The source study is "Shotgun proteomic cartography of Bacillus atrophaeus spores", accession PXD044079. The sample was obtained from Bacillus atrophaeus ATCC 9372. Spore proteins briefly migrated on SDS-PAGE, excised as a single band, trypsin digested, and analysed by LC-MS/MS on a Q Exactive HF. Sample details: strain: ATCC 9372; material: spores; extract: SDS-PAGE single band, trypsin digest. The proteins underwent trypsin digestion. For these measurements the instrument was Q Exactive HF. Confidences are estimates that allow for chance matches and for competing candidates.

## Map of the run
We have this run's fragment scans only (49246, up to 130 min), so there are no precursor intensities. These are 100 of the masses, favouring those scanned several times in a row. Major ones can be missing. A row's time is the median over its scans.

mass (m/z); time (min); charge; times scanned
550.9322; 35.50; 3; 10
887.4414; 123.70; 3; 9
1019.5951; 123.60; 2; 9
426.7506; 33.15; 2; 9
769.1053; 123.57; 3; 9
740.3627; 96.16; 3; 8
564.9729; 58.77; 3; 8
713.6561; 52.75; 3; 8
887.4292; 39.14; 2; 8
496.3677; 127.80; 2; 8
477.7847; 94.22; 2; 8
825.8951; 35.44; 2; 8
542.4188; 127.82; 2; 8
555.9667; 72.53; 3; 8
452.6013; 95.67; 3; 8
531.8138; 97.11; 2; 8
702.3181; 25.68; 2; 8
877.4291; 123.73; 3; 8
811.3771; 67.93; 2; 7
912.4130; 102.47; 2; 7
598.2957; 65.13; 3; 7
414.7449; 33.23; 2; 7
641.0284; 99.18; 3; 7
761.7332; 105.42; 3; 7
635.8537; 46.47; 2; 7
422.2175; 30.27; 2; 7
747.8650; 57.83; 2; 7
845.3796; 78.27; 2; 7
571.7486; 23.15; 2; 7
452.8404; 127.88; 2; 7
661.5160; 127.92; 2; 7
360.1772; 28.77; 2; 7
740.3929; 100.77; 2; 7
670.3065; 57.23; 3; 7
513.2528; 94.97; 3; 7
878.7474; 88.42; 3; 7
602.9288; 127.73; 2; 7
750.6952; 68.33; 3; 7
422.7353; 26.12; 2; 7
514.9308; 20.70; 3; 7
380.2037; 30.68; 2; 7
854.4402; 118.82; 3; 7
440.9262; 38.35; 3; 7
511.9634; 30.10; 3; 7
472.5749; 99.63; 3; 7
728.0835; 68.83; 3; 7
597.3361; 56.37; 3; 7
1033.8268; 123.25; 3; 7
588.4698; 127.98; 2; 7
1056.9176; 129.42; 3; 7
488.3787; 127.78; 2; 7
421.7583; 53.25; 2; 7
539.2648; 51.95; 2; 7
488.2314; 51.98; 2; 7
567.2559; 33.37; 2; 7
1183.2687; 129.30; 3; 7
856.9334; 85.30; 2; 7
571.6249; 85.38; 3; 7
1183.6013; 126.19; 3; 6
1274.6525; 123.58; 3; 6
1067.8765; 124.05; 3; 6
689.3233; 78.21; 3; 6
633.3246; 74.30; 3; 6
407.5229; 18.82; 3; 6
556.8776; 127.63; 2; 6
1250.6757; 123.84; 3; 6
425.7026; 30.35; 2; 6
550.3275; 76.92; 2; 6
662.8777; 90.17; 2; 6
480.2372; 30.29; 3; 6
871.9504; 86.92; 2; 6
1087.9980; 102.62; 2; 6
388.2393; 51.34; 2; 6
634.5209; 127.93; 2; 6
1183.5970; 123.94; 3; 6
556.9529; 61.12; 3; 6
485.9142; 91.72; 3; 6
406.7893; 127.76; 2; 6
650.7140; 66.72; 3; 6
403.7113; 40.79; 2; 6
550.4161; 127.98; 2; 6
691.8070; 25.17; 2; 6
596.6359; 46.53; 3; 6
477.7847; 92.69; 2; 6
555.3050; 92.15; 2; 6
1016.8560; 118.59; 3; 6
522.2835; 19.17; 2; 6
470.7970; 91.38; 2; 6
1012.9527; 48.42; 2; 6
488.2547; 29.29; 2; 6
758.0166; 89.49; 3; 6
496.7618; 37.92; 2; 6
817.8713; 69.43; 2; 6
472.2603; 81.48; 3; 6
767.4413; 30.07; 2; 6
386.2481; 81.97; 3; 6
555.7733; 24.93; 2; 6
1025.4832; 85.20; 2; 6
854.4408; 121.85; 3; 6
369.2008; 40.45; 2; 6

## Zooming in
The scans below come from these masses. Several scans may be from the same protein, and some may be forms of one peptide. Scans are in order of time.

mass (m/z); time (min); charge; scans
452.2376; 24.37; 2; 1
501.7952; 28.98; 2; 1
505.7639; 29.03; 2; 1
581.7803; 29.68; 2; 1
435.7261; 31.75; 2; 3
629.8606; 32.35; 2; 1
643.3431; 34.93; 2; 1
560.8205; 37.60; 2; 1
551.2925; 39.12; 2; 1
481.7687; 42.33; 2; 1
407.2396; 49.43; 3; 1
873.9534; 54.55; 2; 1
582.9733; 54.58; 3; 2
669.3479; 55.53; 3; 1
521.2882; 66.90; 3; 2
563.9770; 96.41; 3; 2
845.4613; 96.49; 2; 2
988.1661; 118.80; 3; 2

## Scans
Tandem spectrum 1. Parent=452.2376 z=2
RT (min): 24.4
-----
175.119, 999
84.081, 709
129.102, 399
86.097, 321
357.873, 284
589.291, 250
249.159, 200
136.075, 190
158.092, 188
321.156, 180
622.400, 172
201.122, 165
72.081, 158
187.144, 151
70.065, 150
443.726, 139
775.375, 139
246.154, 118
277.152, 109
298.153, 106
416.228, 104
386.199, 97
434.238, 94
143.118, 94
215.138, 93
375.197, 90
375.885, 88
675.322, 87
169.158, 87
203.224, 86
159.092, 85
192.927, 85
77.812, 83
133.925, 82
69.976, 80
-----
Explained peaks:
175.119	y1
246.154	y2
375.197	y3
589.291	y5
775.375	y6
158.092	y1-NH3
298.153	b2-NH3
321.156	b5-NH3²⁺
443.726	p-NH3²⁺
72.081	Imm-V
84.081	Imm-K-NH3
159.092	Imm-W
Peptide: KWVDEAR
Assignment confidence: very high

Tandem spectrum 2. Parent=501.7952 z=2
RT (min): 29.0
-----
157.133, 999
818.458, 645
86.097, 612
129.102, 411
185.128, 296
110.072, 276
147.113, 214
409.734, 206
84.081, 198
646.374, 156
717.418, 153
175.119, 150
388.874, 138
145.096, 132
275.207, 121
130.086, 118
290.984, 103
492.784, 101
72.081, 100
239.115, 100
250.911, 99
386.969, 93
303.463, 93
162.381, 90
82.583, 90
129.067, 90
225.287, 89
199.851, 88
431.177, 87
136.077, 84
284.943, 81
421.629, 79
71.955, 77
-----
Explained peaks:
147.113	y1
275.207	y2
646.374	y5
717.418	y6
818.458	y7
409.734	y7²⁺
185.128	b2
129.102	y1-H2O
130.086	y1-NH3
157.133	a2
492.784	p-H2O²⁺
431.177	int TAEE
84.081	Imm-K-NH3
86.097	Imm-L/I
Peptide: AITAEELKK
Assignment confidence: very high

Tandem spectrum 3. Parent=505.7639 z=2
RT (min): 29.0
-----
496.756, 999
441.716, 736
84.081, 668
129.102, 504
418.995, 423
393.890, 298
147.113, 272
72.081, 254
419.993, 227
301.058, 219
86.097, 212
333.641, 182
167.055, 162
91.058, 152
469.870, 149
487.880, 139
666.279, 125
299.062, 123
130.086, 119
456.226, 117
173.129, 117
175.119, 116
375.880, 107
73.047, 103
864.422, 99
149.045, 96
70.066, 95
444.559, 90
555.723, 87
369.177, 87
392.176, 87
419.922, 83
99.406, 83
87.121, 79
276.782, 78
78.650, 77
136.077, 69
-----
Explained peaks: no assignments
Peptide: no peptide assigned

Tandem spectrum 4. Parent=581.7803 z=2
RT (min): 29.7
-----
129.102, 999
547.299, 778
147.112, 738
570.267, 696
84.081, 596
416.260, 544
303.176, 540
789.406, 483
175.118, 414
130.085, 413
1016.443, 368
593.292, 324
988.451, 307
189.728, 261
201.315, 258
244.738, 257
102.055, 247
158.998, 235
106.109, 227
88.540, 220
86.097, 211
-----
Explained peaks:
147.112	y1
593.292	y5
570.267	b4
1016.443	b8
129.102	y1-H2O
130.085	y1-NH3
988.451	a8
84.081	Imm-K-NH3
102.055	Imm-E
Peptide: SRYYPYGEK
Assignment confidence: high

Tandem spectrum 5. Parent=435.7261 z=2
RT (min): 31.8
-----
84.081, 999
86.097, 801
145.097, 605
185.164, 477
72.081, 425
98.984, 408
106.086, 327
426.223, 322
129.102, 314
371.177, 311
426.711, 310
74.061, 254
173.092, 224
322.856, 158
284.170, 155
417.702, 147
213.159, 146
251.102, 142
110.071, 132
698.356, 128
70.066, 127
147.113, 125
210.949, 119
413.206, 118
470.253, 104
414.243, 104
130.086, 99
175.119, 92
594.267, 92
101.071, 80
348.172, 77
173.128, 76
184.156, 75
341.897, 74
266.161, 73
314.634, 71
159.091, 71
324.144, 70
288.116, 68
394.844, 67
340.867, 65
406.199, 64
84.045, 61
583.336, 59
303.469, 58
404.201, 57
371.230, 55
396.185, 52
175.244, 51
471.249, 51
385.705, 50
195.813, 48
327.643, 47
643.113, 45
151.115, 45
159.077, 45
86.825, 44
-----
Explained peaks:
147.113	y1
284.170	y2
470.253	y3
583.336	y4
698.356	y5
173.092	b2
288.116	b3
129.102	y1-H2O
130.086	y1-NH3
266.161	y2-H2O
74.061	a1
145.097	a2
84.081	Imm-K-NH3
86.097	Imm-L/I
110.071	Imm-H
159.091	Imm-W
Peptide: TADIWHK
Assignment confidence: very high

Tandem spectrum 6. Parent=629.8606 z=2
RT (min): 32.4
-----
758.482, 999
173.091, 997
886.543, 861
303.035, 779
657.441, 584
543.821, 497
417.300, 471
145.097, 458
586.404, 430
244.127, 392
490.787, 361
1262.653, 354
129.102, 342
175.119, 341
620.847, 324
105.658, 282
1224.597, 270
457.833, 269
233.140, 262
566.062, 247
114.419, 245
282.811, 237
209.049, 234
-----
Explained peaks:
175.119	y1
586.404	y5
657.441	y6
758.482	y7
886.543	y8
543.821	y10²⁺
173.091	b2
244.127	b3
145.097	a2
620.847	p-H2O²⁺
Peptide: TAAEQTAAIVKR
Assignment confidence: very high

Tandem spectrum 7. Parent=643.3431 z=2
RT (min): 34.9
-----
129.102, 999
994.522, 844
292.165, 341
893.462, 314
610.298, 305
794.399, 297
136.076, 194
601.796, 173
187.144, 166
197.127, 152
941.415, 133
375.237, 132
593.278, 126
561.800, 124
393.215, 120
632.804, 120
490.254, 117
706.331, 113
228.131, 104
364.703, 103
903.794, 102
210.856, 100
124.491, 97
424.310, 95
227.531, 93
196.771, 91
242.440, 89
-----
Explained peaks:
794.399	y7
893.462	y8
994.522	y9
561.800	y10²⁺
292.165	b2
393.215	b3
129.102	y1-H2O
136.076	Imm-Y
Peptide: YKTVYEQAGVK
Assignment confidence: high

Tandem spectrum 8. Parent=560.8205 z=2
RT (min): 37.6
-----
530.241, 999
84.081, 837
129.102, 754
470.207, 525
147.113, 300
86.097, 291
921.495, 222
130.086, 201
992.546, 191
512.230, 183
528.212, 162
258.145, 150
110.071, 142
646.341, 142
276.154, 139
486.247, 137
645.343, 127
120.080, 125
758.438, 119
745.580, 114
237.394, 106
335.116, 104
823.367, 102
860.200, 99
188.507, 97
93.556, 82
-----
Explained peaks:
147.113	y1
276.154	y2
758.438	y6
921.495	y7
992.546	y8
129.102	y1-H2O
130.086	y1-NH3
258.145	y2-H2O
84.081	Imm-K-NH3
86.097	Imm-L/I
Peptide: KAYQQLLEK
Assignment confidence: very high

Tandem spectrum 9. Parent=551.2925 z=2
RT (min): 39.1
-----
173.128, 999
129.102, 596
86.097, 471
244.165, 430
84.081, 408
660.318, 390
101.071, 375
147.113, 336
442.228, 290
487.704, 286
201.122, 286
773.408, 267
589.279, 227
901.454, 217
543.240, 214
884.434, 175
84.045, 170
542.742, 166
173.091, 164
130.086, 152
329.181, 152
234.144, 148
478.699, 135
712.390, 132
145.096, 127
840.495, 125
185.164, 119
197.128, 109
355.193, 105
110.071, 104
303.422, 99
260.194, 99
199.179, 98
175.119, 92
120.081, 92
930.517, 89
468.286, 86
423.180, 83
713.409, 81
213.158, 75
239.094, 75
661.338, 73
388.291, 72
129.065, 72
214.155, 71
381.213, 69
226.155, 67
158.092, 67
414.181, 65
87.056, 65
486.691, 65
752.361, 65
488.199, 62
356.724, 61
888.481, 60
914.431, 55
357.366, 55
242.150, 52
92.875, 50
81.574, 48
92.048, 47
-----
Explained peaks:
147.113	y1
244.165	y2
589.279	y5
660.318	y6
773.408	y7
901.454	y8
201.122	b2
329.181	b3
129.102	y1-H2O
130.086	y1-NH3
226.155	y2-H2O
355.193	y3-H2O
884.434	y8-NH3
442.228	y8-H2O²⁺
173.128	a2
214.155	int QI-CO
242.150	int QI
84.045	Imm-E-H2O
84.081	Imm-K-NH3
86.097	Imm-L/I
101.071	Imm-Q
Peptide: TVQIASEEPK
Assignment confidence: very high

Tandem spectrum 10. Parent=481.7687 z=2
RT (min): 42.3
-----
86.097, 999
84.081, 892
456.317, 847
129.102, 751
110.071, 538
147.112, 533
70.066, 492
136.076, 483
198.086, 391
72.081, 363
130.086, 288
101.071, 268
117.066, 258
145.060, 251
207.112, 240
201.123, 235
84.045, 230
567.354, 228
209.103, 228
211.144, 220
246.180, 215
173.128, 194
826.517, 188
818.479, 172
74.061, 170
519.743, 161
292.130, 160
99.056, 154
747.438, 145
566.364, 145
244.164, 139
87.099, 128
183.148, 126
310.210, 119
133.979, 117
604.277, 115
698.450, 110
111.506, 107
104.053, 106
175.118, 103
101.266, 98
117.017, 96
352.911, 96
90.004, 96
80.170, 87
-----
Explained peaks:
147.112	y1
246.180	y2
456.317	y4
747.438	y6
818.479	y7
145.060	b2
604.277	b6
129.102	y1-H2O
130.086	y1-NH3
567.354	y5-NH3
198.086	b3-H2O
117.066	a2
183.148	int PI-CO
211.144	int PI
292.130	int YQ
310.210	int PIV
70.066	Imm-P
72.081	Imm-V
84.045	Imm-Q-NH3
84.081	Imm-K-NH3
86.097	Imm-L/I
101.071	Imm-Q
136.076	Imm-Y
87.099	Imm-L/I+i
Peptide: GSAYQPIVK
Assignment confidence: very high

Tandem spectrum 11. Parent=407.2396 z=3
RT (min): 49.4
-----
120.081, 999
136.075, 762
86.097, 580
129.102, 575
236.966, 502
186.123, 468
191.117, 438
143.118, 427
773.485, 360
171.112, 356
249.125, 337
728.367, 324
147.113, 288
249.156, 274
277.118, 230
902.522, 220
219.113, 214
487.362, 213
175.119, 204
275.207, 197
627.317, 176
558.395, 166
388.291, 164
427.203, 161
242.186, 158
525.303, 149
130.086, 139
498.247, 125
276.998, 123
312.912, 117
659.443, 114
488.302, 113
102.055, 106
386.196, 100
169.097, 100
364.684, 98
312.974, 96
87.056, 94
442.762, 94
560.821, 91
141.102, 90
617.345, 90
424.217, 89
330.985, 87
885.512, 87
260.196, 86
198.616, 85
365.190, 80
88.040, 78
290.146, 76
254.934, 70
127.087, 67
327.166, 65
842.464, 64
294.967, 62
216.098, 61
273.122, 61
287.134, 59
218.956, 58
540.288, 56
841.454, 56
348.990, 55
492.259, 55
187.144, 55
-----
Explained peaks:
147.113	y1
275.207	y2
388.291	y3
487.362	y4
558.395	y5
659.443	y6
773.485	y7
902.522	y8
525.303	y9²⁺
560.821	y10²⁺
171.112	b2
129.102	y1-H2O
130.086	y1-NH3
442.762	y8-H2O²⁺
143.118	a2
287.134	int NTA
86.097	Imm-L/I
87.056	Imm-N
102.055	Imm-E
120.081	Imm-F
Peptide: VAFENTAVLKK
Assignment confidence: very high
Probable co-eluting peptide: NVYLTSLHDR, 3+, precursor 406.55. Ions: y1 175.119, y2 290.146, y3 427.203, y4 540.288, y5 627.317, y6 728.367, y7 841.454

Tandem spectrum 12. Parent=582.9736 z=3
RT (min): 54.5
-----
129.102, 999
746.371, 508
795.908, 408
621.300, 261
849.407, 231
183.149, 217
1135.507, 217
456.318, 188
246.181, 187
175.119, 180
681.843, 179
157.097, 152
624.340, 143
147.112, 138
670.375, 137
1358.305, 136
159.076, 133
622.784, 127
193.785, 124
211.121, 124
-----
Compared with scan 10, the neutral mass is about 784.38 Da heavier. Shared peaks include scan 10's y1, y2 and y4.
Explained peaks:
147.112	y1
246.181	y2
456.318	y4
624.340	y11²⁺
746.371	y13²⁺
795.908	y14²⁺
157.097	b2
129.102	a2
159.076	int SA
Peptide: GVVEDERGSAYQPIVK
Assignment confidence: high

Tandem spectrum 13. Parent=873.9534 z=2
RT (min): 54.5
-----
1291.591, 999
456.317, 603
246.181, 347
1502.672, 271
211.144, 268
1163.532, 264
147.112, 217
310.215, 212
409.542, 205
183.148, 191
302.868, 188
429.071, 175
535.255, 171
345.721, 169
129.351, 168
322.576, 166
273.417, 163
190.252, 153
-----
Same neutral mass as scan 12, at another charge and at about the same time. The peaks in common include that scan's y1, y2 and y4.
Explained peaks:
147.112	y1
246.181	y2
456.317	y4
1163.532	b11
1291.591	b12
183.148	int PI-CO
211.144	int PI
310.215	int PIV
Peptide: GVVEDERGSAYQPIVK
Assignment confidence: high

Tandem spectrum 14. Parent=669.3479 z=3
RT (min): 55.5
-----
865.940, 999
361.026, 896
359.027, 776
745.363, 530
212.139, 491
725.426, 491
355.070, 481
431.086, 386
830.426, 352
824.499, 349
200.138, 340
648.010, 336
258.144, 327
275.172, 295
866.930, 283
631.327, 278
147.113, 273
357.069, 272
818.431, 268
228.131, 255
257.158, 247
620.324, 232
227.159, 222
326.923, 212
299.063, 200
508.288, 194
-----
Explained peaks:
147.113	y1
275.172	y2
818.431	y7
830.426	y14²⁺
865.940	y15²⁺
745.363	b13²⁺
257.158	y2-H2O
258.144	y2-NH3
212.139	b2-CH4SO
648.010	p-CH4SO³⁺
Peptide: M(+15.99)KANEIRDLTTAEIEQK
Assignment confidence: high

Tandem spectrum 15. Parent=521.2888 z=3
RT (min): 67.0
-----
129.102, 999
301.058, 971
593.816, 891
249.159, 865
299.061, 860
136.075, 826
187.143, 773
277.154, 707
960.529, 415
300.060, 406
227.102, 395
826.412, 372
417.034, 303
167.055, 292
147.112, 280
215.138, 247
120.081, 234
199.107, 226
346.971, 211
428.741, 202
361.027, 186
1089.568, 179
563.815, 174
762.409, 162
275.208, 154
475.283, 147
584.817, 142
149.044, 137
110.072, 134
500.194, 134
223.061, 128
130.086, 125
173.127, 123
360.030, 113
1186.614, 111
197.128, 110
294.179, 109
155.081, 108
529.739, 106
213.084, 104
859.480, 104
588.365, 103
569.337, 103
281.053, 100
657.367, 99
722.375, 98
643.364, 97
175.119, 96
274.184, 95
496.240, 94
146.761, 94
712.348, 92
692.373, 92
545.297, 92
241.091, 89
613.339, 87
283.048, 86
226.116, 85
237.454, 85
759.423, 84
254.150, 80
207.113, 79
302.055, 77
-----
Explained peaks:
147.112	y1
275.208	y2
475.283	y4
588.365	y5
859.480	y8
960.529	y9
1089.568	y10
545.297	y10²⁺
1186.614	y11
593.816	y11²⁺
277.154	b2
129.102	y1-H2O
130.086	y1-NH3
584.817	y11-H2O²⁺
249.159	a2
500.194	int PETGD
136.075	Imm-Y
Peptide: IYVPETGDVIAEKK
Assignment confidence: very high

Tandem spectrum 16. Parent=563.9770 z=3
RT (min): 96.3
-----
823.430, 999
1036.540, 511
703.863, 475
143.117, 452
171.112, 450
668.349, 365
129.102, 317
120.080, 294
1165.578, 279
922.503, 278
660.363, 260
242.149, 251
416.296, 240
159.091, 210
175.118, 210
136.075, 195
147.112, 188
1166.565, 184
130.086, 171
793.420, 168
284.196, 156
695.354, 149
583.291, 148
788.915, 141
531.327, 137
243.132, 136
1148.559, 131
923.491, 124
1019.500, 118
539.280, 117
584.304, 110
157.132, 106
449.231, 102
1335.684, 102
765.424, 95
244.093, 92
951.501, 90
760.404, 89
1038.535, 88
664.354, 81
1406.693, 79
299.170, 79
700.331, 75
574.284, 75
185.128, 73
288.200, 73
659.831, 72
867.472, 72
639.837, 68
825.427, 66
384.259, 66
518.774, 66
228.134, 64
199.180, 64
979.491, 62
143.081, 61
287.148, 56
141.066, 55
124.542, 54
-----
Explained peaks:
175.118	y1
288.200	y2
416.296	y3
531.327	y4
660.363	y5
823.430	y6
922.503	y7
1036.540	y8
518.774	y8²⁺
1165.578	y9
583.291	y9²⁺
639.837	y10²⁺
1335.684	y11
668.349	y11²⁺
703.863	y12²⁺
760.404	y13²⁺
788.915	y14²⁺
171.112	b2
284.196	b3
1019.500	y8-NH3
1148.559	y9-NH3
574.284	y9-H2O²⁺
659.831	y11-NH3²⁺
695.354	y12-NH3²⁺
143.117	a2
157.132	int IA-CO
185.128	int IA
242.149	int GIA
243.132	int LE
244.093	int EN
299.170	int GIAG
136.075	Imm-Y
Peptide: IGIAGLENVYEDKLR
Assignment confidence: very high

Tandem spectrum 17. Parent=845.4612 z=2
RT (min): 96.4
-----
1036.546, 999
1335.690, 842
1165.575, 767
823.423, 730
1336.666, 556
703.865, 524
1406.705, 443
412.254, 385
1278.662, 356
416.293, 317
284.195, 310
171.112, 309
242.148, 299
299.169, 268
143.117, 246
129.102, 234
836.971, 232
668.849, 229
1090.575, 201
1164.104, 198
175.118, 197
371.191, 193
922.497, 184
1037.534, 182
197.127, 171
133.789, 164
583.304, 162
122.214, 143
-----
The same neutral mass as scan 16, in a different charge state and at about the same time. Shared peaks include scan 16's y3, y6, y7, y8, y9, y9²⁺, y11 and y12²⁺.
Explained peaks:
175.118	y1
416.293	y3
823.423	y6
922.497	y7
1036.546	y8
1165.575	y9
583.304	y9²⁺
1278.662	y10
1335.690	y11
1406.705	y12
703.865	y12²⁺
171.112	b2
284.195	b3
412.254	b5
143.117	a2
242.148	int GIA
299.169	int GIAG
371.191	int AGLE
Peptide: IGIAGLENVYEDKLR
Assignment confidence: very high

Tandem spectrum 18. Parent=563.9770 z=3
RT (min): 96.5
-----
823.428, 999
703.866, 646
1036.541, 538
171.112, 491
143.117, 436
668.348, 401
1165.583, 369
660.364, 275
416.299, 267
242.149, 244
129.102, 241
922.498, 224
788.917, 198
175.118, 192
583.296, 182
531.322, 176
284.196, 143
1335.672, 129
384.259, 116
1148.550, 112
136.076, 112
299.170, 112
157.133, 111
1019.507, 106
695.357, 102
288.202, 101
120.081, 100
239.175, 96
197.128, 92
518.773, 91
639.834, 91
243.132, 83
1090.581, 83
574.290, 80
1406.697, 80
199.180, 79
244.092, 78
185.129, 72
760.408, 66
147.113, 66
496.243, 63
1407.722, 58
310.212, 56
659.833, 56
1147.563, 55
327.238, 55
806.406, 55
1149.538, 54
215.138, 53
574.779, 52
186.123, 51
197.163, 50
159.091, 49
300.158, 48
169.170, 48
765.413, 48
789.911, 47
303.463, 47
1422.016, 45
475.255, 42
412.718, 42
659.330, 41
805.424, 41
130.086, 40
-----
Same precursor as scan 16 and at about the same time. Shared peaks include scan 16's y9, y9²⁺, y10²⁺, y11, y11²⁺, y12²⁺, y13²⁺ and y14²⁺.
Explained peaks:
175.118	y1
288.202	y2
416.299	y3
531.322	y4
660.364	y5
823.428	y6
922.498	y7
1036.541	y8
518.773	y8²⁺
1165.583	y9
583.296	y9²⁺
639.834	y10²⁺
1335.672	y11
668.348	y11²⁺
703.866	y12²⁺
760.408	y13²⁺
788.917	y14²⁺
171.112	b2
284.196	b3
805.424	y6-H2O
806.406	y6-NH3
1019.507	y8-NH3
1147.563	y9-H2O
1148.550	y9-NH3
574.290	y9-H2O²⁺
574.779	y9-NH3²⁺
659.833	y11-NH3²⁺
695.357	y12-NH3²⁺
143.117	a2
157.133	int IA-CO
185.129	int IA
215.138	int LE-CO
242.149	int GIA
243.132	int LE
244.092	int EN
299.170	int GIAG
136.076	Imm-Y
Peptide: IGIAGLENVYEDKLR
Assignment confidence: very high

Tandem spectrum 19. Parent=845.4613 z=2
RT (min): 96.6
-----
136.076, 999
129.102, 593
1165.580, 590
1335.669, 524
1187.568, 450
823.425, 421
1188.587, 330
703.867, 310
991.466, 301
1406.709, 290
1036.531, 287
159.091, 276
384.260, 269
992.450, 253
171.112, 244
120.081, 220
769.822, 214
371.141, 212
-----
Same precursor as scan 17 and at about the same time. Recurring here: that scan's b2, y6, y8, y9, y11, y12 and y12²⁺.
Explained peaks:
823.425	y6
1036.531	y8
1165.580	y9
1335.669	y11
1406.709	y12
703.867	y12²⁺
171.112	b2
136.076	Imm-Y
Peptide: IGIAGLENVYEDKLR
Assignment confidence: high

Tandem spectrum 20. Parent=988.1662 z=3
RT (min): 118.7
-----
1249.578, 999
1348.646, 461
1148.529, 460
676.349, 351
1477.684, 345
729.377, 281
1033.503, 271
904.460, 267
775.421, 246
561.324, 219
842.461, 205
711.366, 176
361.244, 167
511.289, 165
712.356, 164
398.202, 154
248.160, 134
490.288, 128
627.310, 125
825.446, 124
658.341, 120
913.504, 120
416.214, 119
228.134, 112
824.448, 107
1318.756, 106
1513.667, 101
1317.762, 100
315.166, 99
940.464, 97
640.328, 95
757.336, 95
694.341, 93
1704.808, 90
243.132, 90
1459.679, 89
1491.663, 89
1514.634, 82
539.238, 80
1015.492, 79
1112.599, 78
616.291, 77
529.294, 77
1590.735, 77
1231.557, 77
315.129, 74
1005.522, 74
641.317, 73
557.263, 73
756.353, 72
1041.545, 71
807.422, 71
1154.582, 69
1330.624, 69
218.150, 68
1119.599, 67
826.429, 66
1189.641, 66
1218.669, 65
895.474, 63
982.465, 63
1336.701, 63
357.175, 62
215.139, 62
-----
Explained peaks: no assignments
Peptide: unidentified

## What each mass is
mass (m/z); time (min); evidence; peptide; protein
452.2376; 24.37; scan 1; KWVDEAR; cysteine desulfurase (A0ABN3ZG14)
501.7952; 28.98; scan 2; AITAEELKK; serine-type D-Ala-D-Ala carboxypeptidase (A0ABN3ZKG2)
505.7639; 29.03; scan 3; unlabelled; -
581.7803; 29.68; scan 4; SRYYPYGEK; serine-type D-Ala-D-Ala carboxypeptidase (A0ABN3ZKG2)
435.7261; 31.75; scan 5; TADIWHK; serine-type D-Ala-D-Ala carboxypeptidase (A0ABN3ZKG2)
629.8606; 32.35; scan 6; TAAEQTAAIVKR; cysteine desulfurase (A0ABN3ZG14)
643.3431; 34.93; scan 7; YKTVYEQAGVK; serine-type D-Ala-D-Ala carboxypeptidase (A0ABN3ZKG2)
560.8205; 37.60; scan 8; KAYQQLLEK; Spore coat protein H (A0ABM5M234)
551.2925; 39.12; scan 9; TVQIASEEPK; serine-type D-Ala-D-Ala carboxypeptidase (A0ABN3ZKG2)
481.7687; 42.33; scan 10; GSAYQPIVK; serine-type D-Ala-D-Ala carboxypeptidase (A0ABN3ZKG2)
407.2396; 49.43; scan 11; VAFENTAVLKK; serine-type D-Ala-D-Ala carboxypeptidase (A0ABN3ZKG2)
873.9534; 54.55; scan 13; GVVEDERGSAYQPIVK; serine-type D-Ala-D-Ala carboxypeptidase (A0ABN3ZKG2)
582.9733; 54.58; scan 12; GVVEDERGSAYQPIVK; serine-type D-Ala-D-Ala carboxypeptidase (A0ABN3ZKG2)
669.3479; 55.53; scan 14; M(+15.99)KANEIRDLTTAEIEQK; rpmC
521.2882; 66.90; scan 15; IYVPETGDVIAEKK; serine-type D-Ala-D-Ala carboxypeptidase (A0ABN3ZKG2)
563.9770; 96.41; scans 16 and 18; IGIAGLENVYEDKLR; serine-type D-Ala-D-Ala carboxypeptidase (A0ABN3ZKG2)
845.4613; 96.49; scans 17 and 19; IGIAGLENVYEDKLR; serine-type D-Ala-D-Ala carboxypeptidase (A0ABN3ZKG2)
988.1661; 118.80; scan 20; unlabelled; -

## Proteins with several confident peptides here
- Scans 1 and 6: 2 peptides of cysteine desulfurase (BATR1942_11480, A0ABN3ZG14). These scans cover residues 45-51 and 366-377 of its 379 residues.
- Scans 2, 4, 5, 7, 9, 10, 11, 12, 13, 15, 16, 17, 18 and 19: 10 peptides of serine-type D-Ala-D-Ala carboxypeptidase (BATR1942_20790, A0ABN3ZKG2). These scans cover residues 62-72, 107-117, 144-153, 247-255, 265-273, 285-299, 306-319, 558-564 and 581-596 of its 662 residues.